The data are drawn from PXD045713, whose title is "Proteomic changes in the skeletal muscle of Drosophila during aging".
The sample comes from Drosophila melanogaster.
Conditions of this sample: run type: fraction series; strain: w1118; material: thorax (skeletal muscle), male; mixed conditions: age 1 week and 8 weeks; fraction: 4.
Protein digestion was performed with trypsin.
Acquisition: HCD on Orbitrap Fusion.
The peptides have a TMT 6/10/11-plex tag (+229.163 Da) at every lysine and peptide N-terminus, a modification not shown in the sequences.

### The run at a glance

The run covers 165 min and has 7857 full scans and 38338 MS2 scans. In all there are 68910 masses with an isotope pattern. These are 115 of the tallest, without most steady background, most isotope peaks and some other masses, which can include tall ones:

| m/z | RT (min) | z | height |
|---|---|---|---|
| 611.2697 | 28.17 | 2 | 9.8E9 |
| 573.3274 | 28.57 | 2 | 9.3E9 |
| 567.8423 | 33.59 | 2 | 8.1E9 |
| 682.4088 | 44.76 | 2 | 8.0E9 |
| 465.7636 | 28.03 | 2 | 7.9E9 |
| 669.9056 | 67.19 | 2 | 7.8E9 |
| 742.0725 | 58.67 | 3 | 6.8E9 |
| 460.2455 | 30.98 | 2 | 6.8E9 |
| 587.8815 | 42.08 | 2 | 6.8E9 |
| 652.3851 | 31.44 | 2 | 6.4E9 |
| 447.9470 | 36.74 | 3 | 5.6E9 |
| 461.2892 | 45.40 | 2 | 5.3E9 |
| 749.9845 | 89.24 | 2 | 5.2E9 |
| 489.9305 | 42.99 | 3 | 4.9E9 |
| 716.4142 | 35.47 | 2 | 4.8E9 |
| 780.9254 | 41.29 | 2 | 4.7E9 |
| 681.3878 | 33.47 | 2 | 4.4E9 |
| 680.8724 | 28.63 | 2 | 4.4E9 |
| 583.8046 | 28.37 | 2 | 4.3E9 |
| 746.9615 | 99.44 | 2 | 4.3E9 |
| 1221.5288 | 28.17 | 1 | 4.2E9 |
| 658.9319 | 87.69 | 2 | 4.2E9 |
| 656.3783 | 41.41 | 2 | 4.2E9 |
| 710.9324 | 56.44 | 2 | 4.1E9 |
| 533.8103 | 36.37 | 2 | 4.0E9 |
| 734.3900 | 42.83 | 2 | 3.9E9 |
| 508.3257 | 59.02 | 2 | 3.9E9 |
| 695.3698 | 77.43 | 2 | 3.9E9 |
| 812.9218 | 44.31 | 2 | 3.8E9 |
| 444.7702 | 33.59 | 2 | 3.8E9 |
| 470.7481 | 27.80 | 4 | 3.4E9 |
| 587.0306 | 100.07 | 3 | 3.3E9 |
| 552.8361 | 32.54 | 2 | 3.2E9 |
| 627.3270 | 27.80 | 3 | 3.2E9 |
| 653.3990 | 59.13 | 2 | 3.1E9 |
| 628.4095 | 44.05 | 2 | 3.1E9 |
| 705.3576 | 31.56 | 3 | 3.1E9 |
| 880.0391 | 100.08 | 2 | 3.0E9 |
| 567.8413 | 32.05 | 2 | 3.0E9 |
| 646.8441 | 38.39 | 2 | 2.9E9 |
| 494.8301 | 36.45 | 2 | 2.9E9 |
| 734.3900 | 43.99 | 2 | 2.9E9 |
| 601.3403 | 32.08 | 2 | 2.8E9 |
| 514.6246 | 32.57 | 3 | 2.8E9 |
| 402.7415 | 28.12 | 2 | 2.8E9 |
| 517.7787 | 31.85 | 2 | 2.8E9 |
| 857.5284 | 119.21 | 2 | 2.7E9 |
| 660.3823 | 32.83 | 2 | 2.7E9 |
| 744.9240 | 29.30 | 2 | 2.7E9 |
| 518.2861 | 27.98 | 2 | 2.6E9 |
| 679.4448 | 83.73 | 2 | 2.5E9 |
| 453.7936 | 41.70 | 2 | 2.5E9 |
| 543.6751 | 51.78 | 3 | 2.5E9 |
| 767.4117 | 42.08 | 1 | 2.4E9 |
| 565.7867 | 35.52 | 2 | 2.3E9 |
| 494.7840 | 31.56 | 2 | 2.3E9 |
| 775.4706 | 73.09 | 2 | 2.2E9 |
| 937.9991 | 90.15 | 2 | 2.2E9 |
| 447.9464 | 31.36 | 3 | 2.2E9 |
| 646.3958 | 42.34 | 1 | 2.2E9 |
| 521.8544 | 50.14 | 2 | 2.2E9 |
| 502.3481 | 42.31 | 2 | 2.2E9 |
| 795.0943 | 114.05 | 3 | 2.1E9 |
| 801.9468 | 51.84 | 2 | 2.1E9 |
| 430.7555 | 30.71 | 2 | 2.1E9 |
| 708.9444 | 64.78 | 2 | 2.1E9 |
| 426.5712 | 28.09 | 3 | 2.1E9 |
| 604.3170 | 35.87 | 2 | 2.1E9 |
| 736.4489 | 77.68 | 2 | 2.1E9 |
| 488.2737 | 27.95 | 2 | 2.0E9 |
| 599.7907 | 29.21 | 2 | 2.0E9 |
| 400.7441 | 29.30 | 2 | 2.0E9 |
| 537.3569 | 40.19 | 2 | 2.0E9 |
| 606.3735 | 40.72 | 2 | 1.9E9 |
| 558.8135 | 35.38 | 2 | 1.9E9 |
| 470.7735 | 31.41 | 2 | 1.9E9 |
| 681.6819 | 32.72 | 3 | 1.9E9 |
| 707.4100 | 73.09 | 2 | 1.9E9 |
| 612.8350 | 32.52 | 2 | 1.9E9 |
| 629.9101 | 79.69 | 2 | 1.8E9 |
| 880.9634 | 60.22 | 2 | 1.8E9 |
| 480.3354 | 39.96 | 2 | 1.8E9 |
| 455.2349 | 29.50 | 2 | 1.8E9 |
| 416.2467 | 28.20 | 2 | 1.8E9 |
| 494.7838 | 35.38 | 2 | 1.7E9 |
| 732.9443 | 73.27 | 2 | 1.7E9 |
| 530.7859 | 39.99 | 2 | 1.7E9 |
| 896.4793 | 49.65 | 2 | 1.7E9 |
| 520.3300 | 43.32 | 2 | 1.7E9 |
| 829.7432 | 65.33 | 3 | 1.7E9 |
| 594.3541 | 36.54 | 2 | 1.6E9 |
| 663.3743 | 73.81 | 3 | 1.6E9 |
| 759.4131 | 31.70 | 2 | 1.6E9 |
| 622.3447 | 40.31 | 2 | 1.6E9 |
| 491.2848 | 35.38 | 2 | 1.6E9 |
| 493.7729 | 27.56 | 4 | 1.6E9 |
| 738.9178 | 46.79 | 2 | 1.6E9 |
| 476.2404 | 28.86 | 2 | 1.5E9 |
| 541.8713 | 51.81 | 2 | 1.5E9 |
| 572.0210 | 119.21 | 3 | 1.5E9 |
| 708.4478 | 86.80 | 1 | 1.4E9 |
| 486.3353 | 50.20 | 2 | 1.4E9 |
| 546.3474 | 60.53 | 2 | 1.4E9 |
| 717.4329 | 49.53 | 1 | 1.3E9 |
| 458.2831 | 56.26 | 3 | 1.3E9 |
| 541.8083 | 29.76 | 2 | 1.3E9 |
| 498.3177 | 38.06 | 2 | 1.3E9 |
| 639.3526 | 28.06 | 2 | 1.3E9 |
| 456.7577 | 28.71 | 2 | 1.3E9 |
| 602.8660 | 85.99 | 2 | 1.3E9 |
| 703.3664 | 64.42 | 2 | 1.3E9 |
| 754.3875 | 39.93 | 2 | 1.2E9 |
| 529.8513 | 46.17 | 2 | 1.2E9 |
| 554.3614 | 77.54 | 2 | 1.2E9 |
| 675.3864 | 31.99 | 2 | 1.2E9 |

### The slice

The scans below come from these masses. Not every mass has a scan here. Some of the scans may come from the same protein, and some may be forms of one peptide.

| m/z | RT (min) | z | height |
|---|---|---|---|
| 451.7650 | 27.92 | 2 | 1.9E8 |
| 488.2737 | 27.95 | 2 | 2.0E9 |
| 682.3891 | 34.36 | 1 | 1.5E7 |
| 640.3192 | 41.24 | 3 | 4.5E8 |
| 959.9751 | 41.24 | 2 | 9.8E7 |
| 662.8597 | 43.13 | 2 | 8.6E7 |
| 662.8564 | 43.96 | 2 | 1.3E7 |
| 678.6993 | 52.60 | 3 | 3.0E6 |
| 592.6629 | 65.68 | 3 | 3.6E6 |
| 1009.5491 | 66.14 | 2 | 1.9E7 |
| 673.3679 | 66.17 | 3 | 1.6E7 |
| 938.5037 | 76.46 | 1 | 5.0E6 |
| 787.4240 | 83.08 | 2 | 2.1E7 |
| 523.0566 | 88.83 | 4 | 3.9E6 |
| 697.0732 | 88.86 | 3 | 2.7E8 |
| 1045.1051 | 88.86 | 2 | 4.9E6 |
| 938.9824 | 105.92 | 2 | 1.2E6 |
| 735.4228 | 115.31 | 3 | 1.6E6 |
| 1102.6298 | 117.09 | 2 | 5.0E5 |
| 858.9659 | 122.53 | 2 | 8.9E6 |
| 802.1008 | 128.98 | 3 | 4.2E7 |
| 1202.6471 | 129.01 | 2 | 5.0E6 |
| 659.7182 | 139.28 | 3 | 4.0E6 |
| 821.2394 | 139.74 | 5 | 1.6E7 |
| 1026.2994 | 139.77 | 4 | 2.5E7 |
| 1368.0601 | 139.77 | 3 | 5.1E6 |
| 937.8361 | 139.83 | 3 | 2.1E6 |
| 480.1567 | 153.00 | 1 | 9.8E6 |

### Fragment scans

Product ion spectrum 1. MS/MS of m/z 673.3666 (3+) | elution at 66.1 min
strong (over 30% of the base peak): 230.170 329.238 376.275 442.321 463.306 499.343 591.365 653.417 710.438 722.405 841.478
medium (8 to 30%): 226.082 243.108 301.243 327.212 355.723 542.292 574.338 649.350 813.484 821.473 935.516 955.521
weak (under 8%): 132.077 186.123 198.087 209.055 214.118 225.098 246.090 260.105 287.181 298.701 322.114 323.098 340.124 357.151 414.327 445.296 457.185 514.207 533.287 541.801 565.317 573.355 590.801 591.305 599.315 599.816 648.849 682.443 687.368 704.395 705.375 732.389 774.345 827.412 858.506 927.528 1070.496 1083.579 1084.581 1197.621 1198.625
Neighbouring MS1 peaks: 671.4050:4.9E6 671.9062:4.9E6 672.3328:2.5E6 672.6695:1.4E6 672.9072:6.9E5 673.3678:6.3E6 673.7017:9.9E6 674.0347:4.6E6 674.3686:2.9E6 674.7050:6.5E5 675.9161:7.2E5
Proposed peptides:
* VIGPGGMNQNVMQSK [99%]
Peaks accounted for:
186.123  NV-CO internal
214.118  NV internal
230.170  whole tag
243.108  NQ internal
246.090  MN internal
260.105  MQ internal
287.181  y3-H2O²⁺
301.243  a1
329.238  b1
357.151  NQN internal
376.275  y1
414.327  a2
442.321  b2
445.296  y2-H2O
457.185  PGGMN internal
463.306  y2
499.343  b3
573.355  y3-H2O
574.338  y3-NH3
591.365  y3
653.417  b5
682.443  a6
704.395  y4-H2O
705.375  y4-NH3
710.438  b6
722.405  y4
813.484  a7
821.473  y5
841.478  b7
927.528  a8
935.516  y6
955.521  b8
1083.579  b9
1084.581  b9 M+1
1197.621  b10
1198.625  b10 M+1

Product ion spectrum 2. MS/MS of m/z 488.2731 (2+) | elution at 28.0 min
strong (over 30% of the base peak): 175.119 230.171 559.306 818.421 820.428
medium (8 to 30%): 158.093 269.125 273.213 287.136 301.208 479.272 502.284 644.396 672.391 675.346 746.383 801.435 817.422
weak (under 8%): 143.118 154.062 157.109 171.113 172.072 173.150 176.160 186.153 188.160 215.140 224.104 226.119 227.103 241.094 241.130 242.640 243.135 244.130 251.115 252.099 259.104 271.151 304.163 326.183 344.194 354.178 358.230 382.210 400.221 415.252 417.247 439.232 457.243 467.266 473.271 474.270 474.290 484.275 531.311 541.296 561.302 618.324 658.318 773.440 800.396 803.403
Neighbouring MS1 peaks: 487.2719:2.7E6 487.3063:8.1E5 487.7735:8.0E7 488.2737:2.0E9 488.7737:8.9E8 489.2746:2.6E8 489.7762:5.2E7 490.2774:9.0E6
Proposed peptides:
* AGGSGLER [98%]
Peaks accounted for:
143.118  GL-CO internal
157.109  y1-H2O
158.093  y1-NH3
171.113  GL internal
175.119  y1
215.140  LE-CO internal
230.171  whole tag
243.135  LE internal
259.104  GGSG internal
273.213  a1
287.136  y2-NH3
301.208  b1
304.163  y2
358.230  b2
400.221  y3-NH3
415.252  b3
417.247  y3
457.243  y4-NH3
474.270  y4
474.290  a4
479.272  precursor-H2O²⁺
484.275  b4-H2O
502.284  b4
531.311  a5
541.296  b5-H2O
559.306  b5
561.302  y5
618.324  y6
644.396  a6
658.318  y7-NH3
672.391  b6
675.346  y7
773.440  a7
801.435  b7

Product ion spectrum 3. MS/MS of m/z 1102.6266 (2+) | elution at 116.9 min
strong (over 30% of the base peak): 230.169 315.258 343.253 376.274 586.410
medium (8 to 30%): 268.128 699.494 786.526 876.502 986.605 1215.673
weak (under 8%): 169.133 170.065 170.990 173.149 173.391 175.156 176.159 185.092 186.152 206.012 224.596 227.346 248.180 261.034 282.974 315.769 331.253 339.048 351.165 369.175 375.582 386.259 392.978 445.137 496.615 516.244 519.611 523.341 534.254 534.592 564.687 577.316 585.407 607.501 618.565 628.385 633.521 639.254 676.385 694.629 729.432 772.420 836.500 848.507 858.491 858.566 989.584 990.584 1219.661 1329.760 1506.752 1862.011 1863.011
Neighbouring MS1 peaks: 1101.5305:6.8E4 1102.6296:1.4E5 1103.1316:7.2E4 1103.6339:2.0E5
Proposed peptides:
* LPSTTFIGGDEASLPLK [99%]
Peaks accounted for:
185.092  PS internal
230.169  whole tag
315.258  a1
343.253  b1
376.274  y1
534.254  PSTTF internal
586.410  y3
628.385  b4
699.494  y4
729.432  b5
786.526  y5
848.507  a6
858.491  b6-H2O
876.502  b6
986.605  y7
989.584  b7
990.584  b7 M+1
1215.673  y10
1862.011  y16
1863.011  y16 M+1

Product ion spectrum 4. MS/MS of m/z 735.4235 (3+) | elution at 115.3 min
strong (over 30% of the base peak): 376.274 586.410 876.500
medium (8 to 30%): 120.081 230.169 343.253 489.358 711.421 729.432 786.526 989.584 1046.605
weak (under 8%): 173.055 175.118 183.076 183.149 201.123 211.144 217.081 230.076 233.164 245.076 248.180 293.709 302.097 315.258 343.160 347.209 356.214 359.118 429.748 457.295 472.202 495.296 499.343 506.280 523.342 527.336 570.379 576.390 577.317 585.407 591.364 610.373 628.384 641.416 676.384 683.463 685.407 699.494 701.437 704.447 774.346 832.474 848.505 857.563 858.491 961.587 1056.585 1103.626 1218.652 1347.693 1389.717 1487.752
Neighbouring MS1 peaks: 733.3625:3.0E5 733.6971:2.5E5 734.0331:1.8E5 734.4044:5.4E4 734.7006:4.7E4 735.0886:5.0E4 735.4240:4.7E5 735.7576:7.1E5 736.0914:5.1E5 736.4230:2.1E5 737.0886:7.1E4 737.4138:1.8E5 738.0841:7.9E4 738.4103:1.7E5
Same neutral mass as scan 3, at another charge, but 2 min earlier. The peaks in common include scan 3's b4, b5, b6, b7, y1, y3, y4 and y5.
Proposed peptides:
* LPSTTFIGGDEASLPLK [99%]
Peaks accounted for:
120.081  imm(F)
173.055  GD internal
183.149  LP-CO internal
201.123  SL internal
211.144  LP internal
217.081  DE-CO internal
230.076  GGD internal
230.169  whole tag
245.076  DE internal
293.709  y3²⁺
302.097  GDE internal
315.258  a1
343.160  IGGD internal
343.253  b1
359.118  GGDE internal
376.274  y1
489.358  y2
499.343  a3
527.336  b3
586.410  y3
610.373  b4-H2O
628.384  b4
699.494  y4
701.437  a5
711.421  b5-H2O
729.432  b5
786.526  y5
848.505  a6
857.563  y6
858.491  b6-H2O
876.500  b6
961.587  a7
989.584  b7
1046.605  b8
1103.626  b9
1218.652  b10
1347.693  b11
1487.752  b13-H2O
Likely also present: NILLGGSGDFADIQSIK [z=3] - b2 457.295, b3 570.379, y3 576.390, b4 683.463, y4 704.447, b9 1056.585, b12 1389.717

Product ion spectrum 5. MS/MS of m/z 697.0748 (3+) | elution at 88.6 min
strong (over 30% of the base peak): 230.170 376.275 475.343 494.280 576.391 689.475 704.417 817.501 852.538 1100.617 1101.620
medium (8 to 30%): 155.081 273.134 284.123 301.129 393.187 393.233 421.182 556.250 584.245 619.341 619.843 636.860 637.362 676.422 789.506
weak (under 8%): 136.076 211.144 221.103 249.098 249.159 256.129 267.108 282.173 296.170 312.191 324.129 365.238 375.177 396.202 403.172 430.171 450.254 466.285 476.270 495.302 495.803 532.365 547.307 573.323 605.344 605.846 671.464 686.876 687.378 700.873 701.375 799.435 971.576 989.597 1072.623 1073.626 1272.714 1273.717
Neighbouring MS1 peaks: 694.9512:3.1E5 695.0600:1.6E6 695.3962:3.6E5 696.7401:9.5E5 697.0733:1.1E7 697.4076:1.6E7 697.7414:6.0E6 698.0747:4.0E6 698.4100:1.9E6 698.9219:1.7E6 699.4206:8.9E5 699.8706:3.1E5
Proposed peptides:
* YTPLLPGEHYITVK [99%]
Peaks accounted for:
136.076  imm(Y)
155.081  PG internal
211.144  PL internal
230.170  whole tag
249.098  EH-H2O internal
267.108  EH internal
273.134  HY-CO internal
284.123  PGE internal
301.129  HY internal
312.191  TPL internal
324.129  GEH internal
365.238  a1
376.275  y1
393.233  b1
421.182  PGEH internal
430.171  EHY internal
466.285  a2
475.343  y2
476.270  b2-H2O
494.280  b2
495.302  y6²⁺
495.803  y6²⁺ M+1
573.323  b3-H2O
576.391  y3
584.245  PGEHY internal
619.341  b9²⁺
619.843  b9²⁺ M+1
636.860  y9²⁺
637.362  y9²⁺ M+1
671.464  y4-H2O
676.422  a4
689.475  y4
700.873  b10²⁺
701.375  b10²⁺ M+1
704.417  b4
789.506  a5
817.501  b5
852.538  y5
971.576  b7
989.597  y6
1072.623  a8
1073.626  a8 M+1
1100.617  b8
1101.620  y7-NH3
1272.714  y9
1273.717  y9 M+1

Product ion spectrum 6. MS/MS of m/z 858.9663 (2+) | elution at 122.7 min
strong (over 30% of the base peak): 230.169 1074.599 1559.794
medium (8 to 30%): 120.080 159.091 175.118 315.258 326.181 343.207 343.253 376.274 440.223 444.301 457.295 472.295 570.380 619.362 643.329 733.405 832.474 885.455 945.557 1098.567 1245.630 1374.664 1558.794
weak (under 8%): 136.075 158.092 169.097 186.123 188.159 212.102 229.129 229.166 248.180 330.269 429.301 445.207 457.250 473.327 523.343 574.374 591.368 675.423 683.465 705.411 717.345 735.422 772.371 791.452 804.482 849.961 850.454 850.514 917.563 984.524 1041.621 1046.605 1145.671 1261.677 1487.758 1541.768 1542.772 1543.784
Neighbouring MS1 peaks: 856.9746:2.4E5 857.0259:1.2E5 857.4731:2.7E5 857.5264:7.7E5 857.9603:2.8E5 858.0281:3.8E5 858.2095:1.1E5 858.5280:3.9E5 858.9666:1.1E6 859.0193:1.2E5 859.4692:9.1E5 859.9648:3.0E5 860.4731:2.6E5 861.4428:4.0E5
Proposed peptides:
* LEFNVLEWNPAR [99%]
Peaks accounted for:
120.080  imm(F)
158.092  y1-NH3
159.091  imm(W)
169.097  PA internal
175.118  y1
212.102  NP internal
229.129  y2-NH3
230.169  whole tag
315.258  a1
326.181  y3-NH3
343.207  y3
343.253  b1
440.223  y4-NH3
444.301  a2
457.250  y4
472.295  b2
591.368  a3
619.362  b3
643.329  y5
705.411  a4
733.405  b4
772.371  y6
804.482  a5
832.474  b5
849.961  precursor-H2O²⁺
850.454  precursor-NH3²⁺
885.455  y7
917.563  a6
945.557  b6
984.524  y8
1046.605  a7
1074.599  b7
1098.567  y9
1245.630  y10
1374.664  y11

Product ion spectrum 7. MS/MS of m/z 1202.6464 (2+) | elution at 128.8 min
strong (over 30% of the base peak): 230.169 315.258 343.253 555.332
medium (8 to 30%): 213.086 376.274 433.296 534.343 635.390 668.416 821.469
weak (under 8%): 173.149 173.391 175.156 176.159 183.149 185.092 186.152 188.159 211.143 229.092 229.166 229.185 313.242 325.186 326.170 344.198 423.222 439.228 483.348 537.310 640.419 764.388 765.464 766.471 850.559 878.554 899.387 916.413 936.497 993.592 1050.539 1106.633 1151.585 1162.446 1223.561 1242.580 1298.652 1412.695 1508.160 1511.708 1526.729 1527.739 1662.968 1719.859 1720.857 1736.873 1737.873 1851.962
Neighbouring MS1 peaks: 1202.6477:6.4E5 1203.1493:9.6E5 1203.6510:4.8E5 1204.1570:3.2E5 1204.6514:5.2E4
Proposed peptides:
* IPDLPINNFTNDWTTGK [99%]
Peaks accounted for:
183.149  LP-CO internal
185.092  PD-CO internal
211.143  LP internal
213.086  PD internal
229.092  NN internal
230.169  whole tag
315.258  a1
325.186  PIN internal
326.170  PDL internal
343.253  b1
376.274  y1
423.222  PDLP internal
433.296  y2
439.228  PINN internal
534.343  y3
555.332  b3
635.390  y4
640.419  a4
668.416  b4
765.464  b5
821.469  y5
850.559  a6
878.554  b6
936.497  y6
1050.539  y7
1106.633  b8
1151.585  y8
1298.652  y9
1412.695  y10
1526.729  y11
1527.739  y11 M+1
1719.859  y13-NH3
1720.857  y13-NH3 M+1
1736.873  y13
1737.873  y13 M+1

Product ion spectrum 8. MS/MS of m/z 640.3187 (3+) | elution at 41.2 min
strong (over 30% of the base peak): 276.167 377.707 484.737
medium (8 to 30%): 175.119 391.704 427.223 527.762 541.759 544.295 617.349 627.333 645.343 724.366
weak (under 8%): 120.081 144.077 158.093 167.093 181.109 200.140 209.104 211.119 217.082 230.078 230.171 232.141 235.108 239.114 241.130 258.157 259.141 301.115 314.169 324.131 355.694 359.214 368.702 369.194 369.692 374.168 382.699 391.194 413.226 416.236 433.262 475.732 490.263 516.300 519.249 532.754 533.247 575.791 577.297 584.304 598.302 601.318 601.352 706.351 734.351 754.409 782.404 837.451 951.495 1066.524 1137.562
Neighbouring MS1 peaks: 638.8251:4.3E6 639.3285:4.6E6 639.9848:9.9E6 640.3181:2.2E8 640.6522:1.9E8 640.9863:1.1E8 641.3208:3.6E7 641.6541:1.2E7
Proposed peptides:
* EGQTHADNIFSVDTR [99%]
Peaks accounted for:
120.081  imm(F)
158.093  y1-NH3
175.119  y1
181.109  HA-CO internal
209.104  HA internal
211.119  TH-CO internal
217.082  DT internal
230.078  DN internal
230.171  whole tag
235.108  FS internal
239.114  TH internal
258.157  y2-H2O
259.141  y2-NH3
276.167  y2
301.115  ADN internal
324.131  HAD internal
359.214  b1
374.168  y3-NH3
382.699  b5-H2O²⁺
391.194  y3
391.704  b5²⁺
416.236  b2
427.223  b6²⁺
475.732  b7-H2O²⁺
484.737  b7²⁺
490.263  y4
516.300  a3
532.754  b8-H2O²⁺
533.247  b8-NH3²⁺
541.759  b8²⁺
544.295  b3
577.297  y5
598.302  b9²⁺
617.349  a4
627.333  b4-H2O
645.343  b4
706.351  y6-H2O
724.366  y6
754.409  a5
782.404  b5
837.451  y7
951.495  y8
1066.524  y9
1137.562  y10

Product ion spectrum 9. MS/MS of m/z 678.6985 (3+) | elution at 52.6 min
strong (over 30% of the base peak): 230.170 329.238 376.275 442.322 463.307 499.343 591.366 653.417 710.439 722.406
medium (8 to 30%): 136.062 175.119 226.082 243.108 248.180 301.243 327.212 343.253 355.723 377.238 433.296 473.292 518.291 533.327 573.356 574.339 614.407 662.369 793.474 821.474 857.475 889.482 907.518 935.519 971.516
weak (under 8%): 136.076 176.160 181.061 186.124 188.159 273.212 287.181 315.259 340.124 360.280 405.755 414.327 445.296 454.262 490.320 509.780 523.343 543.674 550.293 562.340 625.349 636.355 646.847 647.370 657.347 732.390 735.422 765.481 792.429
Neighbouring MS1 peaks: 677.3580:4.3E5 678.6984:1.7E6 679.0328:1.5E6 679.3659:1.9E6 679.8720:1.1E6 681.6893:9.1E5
Relative to scan 1, the neutral mass is about 16.00 Da heavier. The peaks in common include scan 1's b5, b6, y1, y2, y3, y4, y5 and y6. Shifted by that mass: scan 1's b7 to 857.475, b8 to 971.516.
Proposed peptides:
* VIGPGGM(ox)NQNVMQSK [99%]
Peaks accounted for:
230.170  whole tag
243.108  NQ internal
287.181  y3-H2O²⁺
301.243  a1
329.238  b1
376.275  y1
414.327  a2
442.322  b2
445.296  y2-H2O
463.307  y2
499.343  b3
573.356  y3-H2O
574.339  y3-NH3
591.366  y3
653.417  b5
710.439  b6
722.406  y4
793.474  b7-CH4SO
821.474  y5
857.475  b7
907.518  b8-CH4SO
935.519  y6
971.516  b8

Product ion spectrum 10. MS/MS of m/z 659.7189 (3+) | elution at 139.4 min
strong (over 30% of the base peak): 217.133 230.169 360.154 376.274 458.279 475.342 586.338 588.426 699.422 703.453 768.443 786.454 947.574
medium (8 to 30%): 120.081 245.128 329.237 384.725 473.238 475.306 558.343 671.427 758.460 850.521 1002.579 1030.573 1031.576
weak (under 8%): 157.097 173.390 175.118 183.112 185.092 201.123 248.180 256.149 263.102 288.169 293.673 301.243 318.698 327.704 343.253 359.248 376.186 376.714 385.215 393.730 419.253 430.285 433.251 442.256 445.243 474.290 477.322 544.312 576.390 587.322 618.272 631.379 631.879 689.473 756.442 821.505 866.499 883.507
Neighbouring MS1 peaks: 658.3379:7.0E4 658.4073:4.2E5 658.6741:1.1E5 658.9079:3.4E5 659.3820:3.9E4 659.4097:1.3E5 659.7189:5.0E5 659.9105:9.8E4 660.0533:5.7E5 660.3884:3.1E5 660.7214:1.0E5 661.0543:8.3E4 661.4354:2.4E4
Proposed peptides:
* VEQISPFPFDLVK [99%]
Peaks accounted for:
120.081  imm(F)
157.097  SP-CO internal
183.112  IS-H2O internal
185.092  SP internal
201.123  IS internal
217.133  PF-CO internal
230.169  whole tag
245.128  PF internal
263.102  FD internal
301.243  a1
329.237  b1
359.248  y1-NH3
360.154  PFD internal
376.186  FDL internal
376.274  y1
430.285  a2
445.243  ISPF internal
458.279  b2
473.238  PFDL internal
474.290  y6²⁺
475.342  y2
558.343  a3
586.338  b3
588.426  y3
671.427  a4
699.422  b4
703.453  y4
758.460  a5
768.443  b5-H2O
786.454  b5
850.521  y5
883.507  b6
947.574  y6
1002.579  a7
1030.573  b7
1031.576  b7 M+1

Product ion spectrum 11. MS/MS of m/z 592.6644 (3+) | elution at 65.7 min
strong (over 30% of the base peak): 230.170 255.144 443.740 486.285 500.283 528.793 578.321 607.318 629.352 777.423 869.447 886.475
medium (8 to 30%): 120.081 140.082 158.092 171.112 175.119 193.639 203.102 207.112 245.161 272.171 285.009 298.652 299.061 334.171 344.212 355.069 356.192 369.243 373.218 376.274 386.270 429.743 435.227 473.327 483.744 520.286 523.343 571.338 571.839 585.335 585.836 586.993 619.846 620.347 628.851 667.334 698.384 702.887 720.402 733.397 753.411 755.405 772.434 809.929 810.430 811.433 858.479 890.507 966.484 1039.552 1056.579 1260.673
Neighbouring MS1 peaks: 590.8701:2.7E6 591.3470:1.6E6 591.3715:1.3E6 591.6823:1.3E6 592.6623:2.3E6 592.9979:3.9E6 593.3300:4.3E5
Proposed peptides:
* RMPTGNIGISFTPR [99%]
Peaks accounted for:
120.081  imm(F)
158.092  y1-NH3
171.112  IG internal
175.119  y1
193.639  b1²⁺
230.170  whole tag
255.144  y2-NH3
272.171  y2
356.192  y3-NH3
373.218  y3
386.270  b1
435.227  b6-NH3²⁺
443.740  b6²⁺
500.283  b7²⁺
520.286  y4
528.793  b8²⁺
585.335  b9²⁺
585.836  b9²⁺ M+1
607.318  y5
619.846  b10-H2O²⁺
628.851  b10²⁺
629.352  b10²⁺ M+1
698.384  b4-NH3
720.402  y6
755.405  b5-NH3
772.434  b5
777.423  y7
858.479  a6
869.447  b6-NH3
886.475  b6
890.507  y8
1039.552  b8-NH3
1056.579  b8

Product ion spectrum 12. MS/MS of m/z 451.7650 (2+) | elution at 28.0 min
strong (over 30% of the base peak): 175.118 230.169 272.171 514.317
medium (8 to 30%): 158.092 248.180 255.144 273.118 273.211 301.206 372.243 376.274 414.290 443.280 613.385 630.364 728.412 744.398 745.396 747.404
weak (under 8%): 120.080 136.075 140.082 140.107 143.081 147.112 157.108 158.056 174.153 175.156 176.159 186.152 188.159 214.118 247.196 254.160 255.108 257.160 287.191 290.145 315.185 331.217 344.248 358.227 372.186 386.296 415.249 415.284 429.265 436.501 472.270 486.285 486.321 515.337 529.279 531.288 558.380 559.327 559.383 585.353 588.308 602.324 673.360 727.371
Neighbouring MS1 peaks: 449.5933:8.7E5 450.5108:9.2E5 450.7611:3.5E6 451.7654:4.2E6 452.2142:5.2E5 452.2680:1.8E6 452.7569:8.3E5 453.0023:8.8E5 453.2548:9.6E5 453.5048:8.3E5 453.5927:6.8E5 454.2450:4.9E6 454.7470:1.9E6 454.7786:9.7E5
Proposed peptides:
* AAAAVDR [99%]
Peaks accounted for:
143.081  AA internal
157.108  y1-H2O
158.092  y1-NH3
175.118  y1
214.118  AAA internal
230.169  whole tag
273.118  y2-NH3
273.211  a1
290.145  y2
301.206  b1
344.248  a2
372.186  y3-NH3
372.243  b2
415.284  a3
443.280  b3
486.321  a4
514.317  b4
531.288  y5
602.324  y6
613.385  b5
728.412  b6

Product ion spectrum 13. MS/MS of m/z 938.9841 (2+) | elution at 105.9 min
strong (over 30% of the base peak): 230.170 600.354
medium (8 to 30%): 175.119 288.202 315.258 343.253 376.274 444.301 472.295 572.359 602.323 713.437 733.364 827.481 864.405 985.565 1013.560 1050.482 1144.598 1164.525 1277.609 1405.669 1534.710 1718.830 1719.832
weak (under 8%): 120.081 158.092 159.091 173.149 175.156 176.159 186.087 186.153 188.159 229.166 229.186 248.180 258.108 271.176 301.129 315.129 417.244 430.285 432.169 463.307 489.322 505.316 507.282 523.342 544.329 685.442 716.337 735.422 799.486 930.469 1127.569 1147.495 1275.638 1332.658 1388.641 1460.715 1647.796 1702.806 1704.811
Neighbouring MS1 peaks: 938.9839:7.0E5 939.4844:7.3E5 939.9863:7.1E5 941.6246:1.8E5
Proposed peptides:
* IEQINWMMGQEIR [99%]
Peaks accounted for:
158.092  y1-NH3
159.091  imm(W)
175.119  y1
186.087  GQ internal
230.170  whole tag
258.108  EQ internal
271.176  y2-NH3
288.202  y2
301.129  NW internal
315.129  GQE internal
315.258  a1
343.253  b1
417.244  y3
432.169  NWM internal
444.301  a2
472.295  b2
572.359  a3
600.354  b3
602.323  y5
685.442  a4
713.437  b4
716.337  y6-NH3
733.364  y6
799.486  a5
827.481  b5
864.405  y7
930.469  precursor-NH3²⁺
985.565  a6
1013.560  b6
1050.482  y8
1127.569  b7-NH3
1144.598  b7
1147.495  y9-NH3
1164.525  y9
1275.638  b8
1277.609  y10
1332.658  b9
1388.641  y11-NH3
1405.669  y11
1460.715  b10
1534.710  y12

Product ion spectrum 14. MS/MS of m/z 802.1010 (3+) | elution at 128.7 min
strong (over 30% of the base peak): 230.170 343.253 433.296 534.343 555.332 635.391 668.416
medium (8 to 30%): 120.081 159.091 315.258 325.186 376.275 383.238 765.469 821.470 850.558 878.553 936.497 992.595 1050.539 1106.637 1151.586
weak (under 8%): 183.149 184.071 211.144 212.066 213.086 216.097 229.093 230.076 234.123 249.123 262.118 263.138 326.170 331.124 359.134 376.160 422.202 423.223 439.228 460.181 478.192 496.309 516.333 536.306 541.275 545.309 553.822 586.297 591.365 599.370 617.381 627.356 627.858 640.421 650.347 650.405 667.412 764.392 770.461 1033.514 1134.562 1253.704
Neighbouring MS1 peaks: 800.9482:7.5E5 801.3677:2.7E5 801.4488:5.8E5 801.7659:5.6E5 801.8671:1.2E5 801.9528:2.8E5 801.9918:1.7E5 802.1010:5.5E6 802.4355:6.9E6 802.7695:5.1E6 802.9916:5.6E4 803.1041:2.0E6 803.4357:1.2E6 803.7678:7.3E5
The same neutral mass as scan 7, in a different charge state and at about the same time. The peaks in common include scan 7's y1, y2, y3, y4, y5, y6, y7 and y8.
Proposed peptides:
* IPDLPINNFTNDWTTGK [99%]
Peaks accounted for:
120.081  imm(F)
159.091  imm(W)
183.149  LP-CO internal
211.144  LP internal
213.086  PD internal
216.097  TN internal
229.093  NN internal
230.076  ND internal
230.170  whole tag
234.123  NF-CO internal
249.123  FT internal
262.118  NF internal
315.258  a1
325.186  PIN internal
326.170  PDL internal
331.124  TND internal
343.253  b1
376.160  NNF internal
376.275  y1
423.223  PDLP internal
433.296  y2
439.228  PINN internal
478.192  FTND internal
516.333  y3-H2O
534.343  y3
536.306  PDLPI internal
555.332  b3
586.297  PINNF internal
617.381  y4-H2O
635.391  y4
640.421  a4
650.347  PDLPIN internal
650.405  b4-H2O
668.416  b4
765.469  b5
821.470  y5
850.558  a6
878.553  b6
936.497  y6
992.595  b7
1033.514  y7-NH3
1050.539  y7
1106.637  b8
1134.562  y8-NH3
1151.586  y8
1253.704  b9

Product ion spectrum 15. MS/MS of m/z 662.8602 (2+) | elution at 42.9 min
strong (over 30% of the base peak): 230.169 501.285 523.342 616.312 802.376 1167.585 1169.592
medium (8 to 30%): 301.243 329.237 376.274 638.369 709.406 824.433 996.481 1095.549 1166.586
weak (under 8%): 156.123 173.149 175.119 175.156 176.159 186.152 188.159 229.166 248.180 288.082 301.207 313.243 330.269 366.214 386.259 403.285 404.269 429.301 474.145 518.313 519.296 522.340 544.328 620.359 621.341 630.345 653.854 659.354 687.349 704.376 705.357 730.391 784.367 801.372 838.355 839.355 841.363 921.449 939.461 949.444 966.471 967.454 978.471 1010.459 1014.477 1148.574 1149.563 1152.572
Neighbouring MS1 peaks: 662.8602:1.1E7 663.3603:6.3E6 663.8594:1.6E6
Proposed peptides:
* VGDDADFK [99%]
Peaks accounted for:
230.169  whole tag
288.082  GDD internal
301.243  a1
329.237  b1
376.274  y1
386.259  b2
501.285  b3
523.342  y2
616.312  b4
620.359  y3-H2O
621.341  y3-NH3
638.369  y3
653.854  precursor-H2O²⁺
659.354  a5
687.349  b5
709.406  y4
784.367  b6-H2O
802.376  b6
824.433  y5
921.449  y6-H2O
939.461  y6
949.444  b7
978.471  y7-H2O
996.481  y7

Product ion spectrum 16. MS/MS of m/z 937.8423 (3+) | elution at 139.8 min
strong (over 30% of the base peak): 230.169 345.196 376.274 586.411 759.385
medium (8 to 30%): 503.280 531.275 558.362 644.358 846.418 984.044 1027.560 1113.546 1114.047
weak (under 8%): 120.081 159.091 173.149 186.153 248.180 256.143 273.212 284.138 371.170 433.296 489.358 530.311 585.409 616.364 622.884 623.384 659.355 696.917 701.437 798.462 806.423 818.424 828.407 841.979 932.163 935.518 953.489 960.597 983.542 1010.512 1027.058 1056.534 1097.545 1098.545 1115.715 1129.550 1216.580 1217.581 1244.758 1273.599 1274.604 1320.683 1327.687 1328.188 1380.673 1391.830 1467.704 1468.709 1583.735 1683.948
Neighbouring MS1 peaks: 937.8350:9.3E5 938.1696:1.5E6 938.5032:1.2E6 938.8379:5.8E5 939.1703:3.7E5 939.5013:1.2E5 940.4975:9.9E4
Proposed peptides:
* DWLDSPWSGFFEGKDPLK [90%]
Peaks accounted for:
120.081  imm(F)
159.091  imm(W)
230.169  whole tag
256.143  PW-CO internal
284.138  PW internal
345.196  b1
371.170  SPW internal
376.274  y1
489.358  y2
503.280  a2
530.311  GKD internal
531.275  b2
558.362  y6²⁺
586.411  y3
616.364  a3
622.884  y7²⁺
623.384  y7²⁺ M+1
644.358  b3
659.355  EGKD internal
701.437  y4
759.385  b4
798.462  y10²⁺
818.424  a5
828.407  b5-H2O
841.979  y11²⁺
846.418  b5
932.163  precursor-NH3³⁺
983.542  y13²⁺
984.044  y13²⁺ M+1
1027.058  y14²⁺
1027.560  y14²⁺ M+1
1113.546  b15²⁺
1114.047  b15²⁺ M+1
1115.715  y6
1129.550  b7
1216.580  b8
1217.581  b8 M+1
1244.758  y7
1273.599  b9
1274.604  b9 M+1
1391.830  y8

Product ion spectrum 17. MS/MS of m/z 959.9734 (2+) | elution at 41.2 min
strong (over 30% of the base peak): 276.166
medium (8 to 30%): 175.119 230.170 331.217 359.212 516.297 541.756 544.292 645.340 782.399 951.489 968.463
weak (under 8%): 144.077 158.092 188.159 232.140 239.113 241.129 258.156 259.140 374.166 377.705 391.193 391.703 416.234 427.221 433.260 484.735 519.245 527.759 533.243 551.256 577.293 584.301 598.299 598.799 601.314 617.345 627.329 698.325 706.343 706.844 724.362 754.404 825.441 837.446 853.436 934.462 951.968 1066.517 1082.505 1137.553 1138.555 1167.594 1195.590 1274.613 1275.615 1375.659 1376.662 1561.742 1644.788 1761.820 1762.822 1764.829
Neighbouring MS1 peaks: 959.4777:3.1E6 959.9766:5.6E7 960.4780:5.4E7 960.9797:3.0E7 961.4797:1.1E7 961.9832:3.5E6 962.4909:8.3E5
The same neutral mass as scan 8, in a different charge state and at about the same time. Shared peaks include that scan's y2, y3, y5, y6, y7, y8, y9 and y10.
Proposed peptides:
* EGQTHADNIFSVDTR [99%]
Peaks accounted for:
158.092  y1-NH3
175.119  y1
230.170  whole tag
239.113  TH internal
258.156  y2-H2O
259.140  y2-NH3
276.166  y2
331.217  a1
359.212  b1
374.166  y3-NH3
391.193  y3
416.234  b2
484.735  b7²⁺
516.297  a3
533.243  b8-NH3²⁺
541.756  b8²⁺
544.292  b3
577.293  y5
598.299  b9²⁺
598.799  b9²⁺ M+1
617.345  a4
627.329  b4-H2O
645.340  b4
724.362  y6
754.404  a5
782.399  b5
825.441  a6
837.446  y7
853.436  b6
934.462  y8-NH3
951.489  y8
968.463  b7
1066.517  y9
1082.505  b8
1137.553  y10
1138.555  y10 M+1
1167.594  a9
1195.590  b9
1274.613  y11
1275.615  y11 M+1
1375.659  y12
1376.662  y12 M+1

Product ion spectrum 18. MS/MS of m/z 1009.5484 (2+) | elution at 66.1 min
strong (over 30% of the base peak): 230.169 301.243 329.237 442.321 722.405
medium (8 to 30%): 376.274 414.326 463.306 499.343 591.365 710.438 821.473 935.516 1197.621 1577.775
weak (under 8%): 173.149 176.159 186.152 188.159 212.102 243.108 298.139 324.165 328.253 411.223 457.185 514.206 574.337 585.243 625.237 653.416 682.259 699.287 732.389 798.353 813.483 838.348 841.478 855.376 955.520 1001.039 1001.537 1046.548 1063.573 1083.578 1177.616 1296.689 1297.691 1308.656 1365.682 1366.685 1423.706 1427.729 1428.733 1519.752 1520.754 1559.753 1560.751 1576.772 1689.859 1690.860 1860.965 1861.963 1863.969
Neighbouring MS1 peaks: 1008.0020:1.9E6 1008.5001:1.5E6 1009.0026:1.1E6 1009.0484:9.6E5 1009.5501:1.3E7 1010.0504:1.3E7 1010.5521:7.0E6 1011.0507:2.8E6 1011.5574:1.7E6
The same neutral mass as scan 1, in a different charge state and at about the same time. The peaks in common include that scan's b9, b10, y1, y2, y3, y4, y5 and y6.
Proposed peptides:
* VIGPGGMNQNVMQSK [99%]
Peaks accounted for:
212.102  GPG internal
230.169  whole tag
243.108  NQ internal
301.243  a1
329.237  b1
376.274  y1
414.326  a2
442.321  b2
457.185  PGGMN internal
463.306  y2
499.343  b3
574.337  y3-NH3
585.243  PGGMNQ internal
591.365  y3
653.416  b5
710.438  b6
722.405  y4
813.483  a7
821.473  y5
841.478  b7
935.516  y6
955.520  b8
1001.039  precursor-NH3²⁺
1001.537  precursor-NH3²⁺ M+1
1046.548  y7-NH3
1063.573  y7
1083.578  b9
1177.616  y8
1197.621  b10
1296.689  b11
1297.691  b11 M+1
1308.656  y9
1365.682  y10
1366.685  y10 M+1
1427.729  b12
1428.733  b12 M+1
1519.752  y12
1520.754  y12 M+1
1559.753  y13-NH3
1560.751  y13-NH3 M+1
1576.772  y13
1577.775  y13 M+1
1689.859  y14
1690.860  y14 M+1

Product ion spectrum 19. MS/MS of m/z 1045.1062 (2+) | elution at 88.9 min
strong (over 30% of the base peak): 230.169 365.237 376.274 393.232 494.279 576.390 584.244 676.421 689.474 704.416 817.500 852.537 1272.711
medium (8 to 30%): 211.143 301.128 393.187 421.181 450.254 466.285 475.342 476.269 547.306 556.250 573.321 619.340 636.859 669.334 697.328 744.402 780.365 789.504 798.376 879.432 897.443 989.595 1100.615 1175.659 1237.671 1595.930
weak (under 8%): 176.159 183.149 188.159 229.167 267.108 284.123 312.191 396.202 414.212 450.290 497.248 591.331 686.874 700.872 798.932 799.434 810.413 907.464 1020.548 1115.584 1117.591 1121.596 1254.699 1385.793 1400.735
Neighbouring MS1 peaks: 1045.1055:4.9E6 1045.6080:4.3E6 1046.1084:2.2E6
Same neutral mass as scan 5, in a different charge state and at about the same time. Shared peaks include scan 5's y1, y2, y3, y4, y5, y6, y9 and y9²⁺.
Proposed peptides:
* YTPLLPGEHYITVK [99%]
Peaks accounted for:
183.149  PL-CO internal
211.143  PL internal
230.169  whole tag
267.108  EH internal
284.123  PGE internal
301.128  HY internal
312.191  TPL internal
365.237  a1
376.274  y1
393.232  b1
414.212  HYI internal
421.181  PGEH internal
466.285  a2
475.342  y2
476.269  b2-H2O
494.279  b2
573.321  b3-H2O
576.390  y3
584.244  PGEHY internal
591.331  b3
619.340  b9²⁺
636.859  y9²⁺
676.421  a4
689.474  y4
697.328  PGEHYI internal
700.872  b10²⁺
704.416  b4
789.504  a5
798.932  b12-H2O²⁺
799.434  b12-H2O²⁺ M+1
817.500  b5
852.537  y5
989.595  y6
1100.615  b8
1175.659  y8
1237.671  b9
1254.699  y9-H2O
1272.711  y9
1385.793  y10
1400.735  b10
1595.930  y12

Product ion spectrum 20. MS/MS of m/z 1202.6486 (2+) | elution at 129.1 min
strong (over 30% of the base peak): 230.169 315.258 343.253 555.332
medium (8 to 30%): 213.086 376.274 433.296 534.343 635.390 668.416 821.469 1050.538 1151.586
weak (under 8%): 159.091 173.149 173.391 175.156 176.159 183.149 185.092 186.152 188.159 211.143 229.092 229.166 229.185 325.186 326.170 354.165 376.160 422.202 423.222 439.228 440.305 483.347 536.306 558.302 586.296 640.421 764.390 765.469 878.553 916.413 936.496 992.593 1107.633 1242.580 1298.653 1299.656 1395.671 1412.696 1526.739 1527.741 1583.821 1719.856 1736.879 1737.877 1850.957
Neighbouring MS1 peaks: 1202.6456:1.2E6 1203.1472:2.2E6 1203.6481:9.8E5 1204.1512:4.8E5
The same neutral mass as scan 14, in a different charge state and at about the same time. The peaks in common include that scan's y1, y2, y3, y4, y5, y6, y7 and y8.
Proposed peptides:
* IPDLPINNFTNDWTTGK [99%]
Peaks accounted for:
159.091  imm(W)
183.149  LP-CO internal
185.092  PD-CO internal
211.143  LP internal
213.086  PD internal
229.092  NN internal
230.169  whole tag
315.258  a1
325.186  PIN internal
326.170  PDL internal
343.253  b1
376.160  NNF internal
376.274  y1
423.222  PDLP internal
433.296  y2
439.228  PINN internal
440.305  b2
534.343  y3
536.306  PDLPI internal
555.332  b3
586.296  PINNF internal
635.390  y4
640.421  a4
668.416  b4
765.469  b5
821.469  y5
878.553  b6
936.496  y6
992.593  b7
1050.538  y7
1151.586  y8
1298.653  y9
1299.656  y9 M+1
1395.671  y10-NH3
1412.696  y10
1526.739  y11
1527.741  y11 M+1
1583.821  b12
1719.856  y13-NH3
1736.879  y13
1737.877  y13 M+1

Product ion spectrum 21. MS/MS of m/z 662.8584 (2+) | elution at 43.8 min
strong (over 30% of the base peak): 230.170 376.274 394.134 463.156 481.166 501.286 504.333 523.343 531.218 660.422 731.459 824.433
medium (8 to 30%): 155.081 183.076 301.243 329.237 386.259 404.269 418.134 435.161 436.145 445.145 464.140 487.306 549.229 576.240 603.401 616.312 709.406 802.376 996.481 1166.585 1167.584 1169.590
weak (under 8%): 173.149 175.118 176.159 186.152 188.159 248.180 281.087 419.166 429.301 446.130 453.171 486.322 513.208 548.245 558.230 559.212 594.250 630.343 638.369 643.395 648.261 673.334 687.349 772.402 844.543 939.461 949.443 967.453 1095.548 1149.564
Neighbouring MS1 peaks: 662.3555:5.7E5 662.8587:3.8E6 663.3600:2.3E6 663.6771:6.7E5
Same precursor as scan 15. The peaks in common include that scan's b7, y1, y2, y3, y4, y5, y6 and y7.
Proposed peptides:
* VGDDADFK [99%]
Peaks accounted for:
230.170  whole tag
301.243  a1
329.237  b1
376.274  y1
386.259  b2
501.286  b3
523.343  y2
616.312  b4
638.369  y3
687.349  b5
709.406  y4
802.376  b6
824.433  y5
939.461  y6
949.443  b7
996.481  y7

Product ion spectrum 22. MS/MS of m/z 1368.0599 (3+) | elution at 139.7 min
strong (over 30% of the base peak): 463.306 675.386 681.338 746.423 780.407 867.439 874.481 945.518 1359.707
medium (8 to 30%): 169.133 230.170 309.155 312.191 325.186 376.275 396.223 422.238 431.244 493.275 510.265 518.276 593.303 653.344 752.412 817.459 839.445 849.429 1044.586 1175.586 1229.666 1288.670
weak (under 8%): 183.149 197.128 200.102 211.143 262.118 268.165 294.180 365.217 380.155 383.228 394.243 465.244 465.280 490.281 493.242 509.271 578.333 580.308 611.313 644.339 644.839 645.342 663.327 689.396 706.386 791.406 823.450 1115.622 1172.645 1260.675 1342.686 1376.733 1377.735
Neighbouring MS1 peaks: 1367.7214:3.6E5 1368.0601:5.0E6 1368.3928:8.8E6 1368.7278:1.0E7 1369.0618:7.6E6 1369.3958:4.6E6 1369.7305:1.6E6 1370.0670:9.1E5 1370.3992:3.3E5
Proposed peptides:
* SNSYVSPPNLAPVQANTLPLTAFNFGGAVAGAAPDSK [99%]
Peaks accounted for:
169.133  PV-CO internal
183.149  LP-CO internal
197.128  PV internal
200.102  QA internal
211.143  LP internal
230.170  whole tag
262.118  FN internal
268.165  APV internal
294.180  TLP-H2O internal
309.155  PPN internal
312.191  TLP internal
325.186  PNL internal
376.275  y1
383.228  PLTA internal
396.223  PNLA internal
422.238  PPNL internal
431.244  b2
463.306  y2
490.281  a3
493.275  PPNLA internal
510.265  PVQAN internal
518.276  b3
578.333  y3
611.313  PVQANT internal
644.339  PLTAFN internal
653.344  a4
663.327  b4-H2O
675.386  y4
681.338  b4
746.423  y5
752.412  a5
780.407  b5
817.459  y6
839.445  a6
849.429  b6-H2O
867.439  b6
874.481  y7
945.518  y8
1044.586  y9
1115.622  y10
1172.645  y11
1175.586  b9
1229.666  y12
1260.675  a10
1288.670  b10
1342.686  b11-NH3
1359.707  b11
1376.733  y13
1377.735  y13 M+1

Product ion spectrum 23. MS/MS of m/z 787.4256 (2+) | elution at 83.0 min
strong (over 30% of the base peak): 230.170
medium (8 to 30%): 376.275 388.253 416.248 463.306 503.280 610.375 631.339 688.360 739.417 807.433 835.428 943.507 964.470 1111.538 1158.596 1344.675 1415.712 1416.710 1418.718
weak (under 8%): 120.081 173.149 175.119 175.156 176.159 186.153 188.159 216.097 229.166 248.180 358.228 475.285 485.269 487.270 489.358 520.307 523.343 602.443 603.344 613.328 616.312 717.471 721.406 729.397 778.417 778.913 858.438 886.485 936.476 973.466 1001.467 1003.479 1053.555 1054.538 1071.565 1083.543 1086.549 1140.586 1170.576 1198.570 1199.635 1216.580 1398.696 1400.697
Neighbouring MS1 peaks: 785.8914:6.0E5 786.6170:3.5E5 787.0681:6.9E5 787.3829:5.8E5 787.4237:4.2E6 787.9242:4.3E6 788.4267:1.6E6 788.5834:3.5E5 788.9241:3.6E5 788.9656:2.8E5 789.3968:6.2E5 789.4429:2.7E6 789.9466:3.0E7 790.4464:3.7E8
Proposed peptides:
* WSQGFEFSK [99%]
Peaks accounted for:
120.081  imm(F)
216.097  SQ internal
230.170  whole tag
376.275  y1
388.253  a1
416.248  b1
463.306  y2
475.285  a2
485.269  b2-H2O
503.280  b2
603.344  a3
610.375  y3
613.328  b3-H2O
631.339  b3
688.360  b4
721.406  y4-H2O
739.417  y4
778.417  precursor-H2O²⁺
778.913  precursor-NH3²⁺
807.433  a5
835.428  b5
886.485  y5
936.476  a6
943.507  y6
964.470  b6
1053.555  y7-H2O
1054.538  y7-NH3
1071.565  y7
1083.543  a7
1111.538  b7
1140.586  y8-H2O
1158.596  y8
1170.576  a8
1198.570  b8
Likely also present: QEELEDLIK [z=2] - b2 487.270, y2 489.358, y3 602.443, b3 616.312, y4 717.471, b4 729.397, b5 858.438, b6 973.466, b7 1086.549, b8 1199.635

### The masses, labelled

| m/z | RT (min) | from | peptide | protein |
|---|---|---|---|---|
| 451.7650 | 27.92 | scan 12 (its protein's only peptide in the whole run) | AAAAVDR | ringer (rests on one peptide) |
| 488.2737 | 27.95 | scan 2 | AGGSGLER | cher |
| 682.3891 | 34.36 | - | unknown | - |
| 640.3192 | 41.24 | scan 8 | EGQTHADNIFSVDTR | cher |
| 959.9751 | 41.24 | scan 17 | EGQTHADNIFSVDTR | cher |
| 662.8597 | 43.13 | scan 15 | VGDDADFK | cher |
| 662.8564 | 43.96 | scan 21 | VGDDADFK | cher |
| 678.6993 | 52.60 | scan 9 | VIGPGGM(ox)NQNVMQSK | cher |
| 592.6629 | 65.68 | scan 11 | RMPTGNIGISFTPR | cher |
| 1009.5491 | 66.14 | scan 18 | VIGPGGMNQNVMQSK | cher |
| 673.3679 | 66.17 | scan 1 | VIGPGGMNQNVMQSK | cher |
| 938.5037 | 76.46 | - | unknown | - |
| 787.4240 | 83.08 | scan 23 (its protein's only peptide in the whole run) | WSQGFEFSK | mindy3 (rests on one peptide) |
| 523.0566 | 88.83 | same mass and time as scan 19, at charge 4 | YTPLLPGEHYITVK | cher |
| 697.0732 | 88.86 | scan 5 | YTPLLPGEHYITVK | cher |
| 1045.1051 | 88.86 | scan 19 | YTPLLPGEHYITVK | cher |
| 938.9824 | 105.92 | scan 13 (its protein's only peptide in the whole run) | IEQINWMMGQEIR | Glyoxylate reductase/hydroxypyruvate reductase (Q9VII9) (rests on one peptide) |
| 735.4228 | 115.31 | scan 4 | LPSTTFIGGDEASLPLK | Ogdh1 |
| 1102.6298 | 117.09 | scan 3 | LPSTTFIGGDEASLPLK | Ogdh1 |
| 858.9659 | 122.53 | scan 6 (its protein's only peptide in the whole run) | LEFNVLEWNPAR | Sat (rests on one peptide) |
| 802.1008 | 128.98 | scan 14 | IPDLPINNFTNDWTTGK | cher |
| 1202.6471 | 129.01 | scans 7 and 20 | IPDLPINNFTNDWTTGK | cher |
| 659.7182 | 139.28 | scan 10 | VEQISPFPFDLVK | Ogdh1 |
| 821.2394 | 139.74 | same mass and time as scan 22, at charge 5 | SNSYVSPPNLAPVQANTLPLTAFNFGGAVAGAAPDSK | Ogdh1 |
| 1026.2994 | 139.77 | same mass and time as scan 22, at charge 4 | SNSYVSPPNLAPVQANTLPLTAFNFGGAVAGAAPDSK | Ogdh1 |
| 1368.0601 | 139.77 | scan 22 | SNSYVSPPNLAPVQANTLPLTAFNFGGAVAGAAPDSK | Ogdh1 |
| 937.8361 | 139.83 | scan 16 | DWLDSPWSGFFEGKDPLK | Ogdh1 |
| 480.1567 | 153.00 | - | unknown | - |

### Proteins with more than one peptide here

- Scans 1, 2, 5, 7, 8, 9, 11, 14, 15, 17, 18, 19, 20 and 21: 7 peptides of Filamin-A (cher, Q9VEN1). These scans cover residues 153-169, 470-477, 492-506, 1565-1578, 1623-1637, 1809-1816 and 2051-2064 of its 2210 residues.
- Scans 3, 4, 10, 16 and 22: 4 peptides of 2-oxoglutarate dehydrogenase, mitochondrial (Ogdh1, A8JNU6). These scans cover residues 86-122, 183-199, 577-594 and 922-934 of its 1105 residues.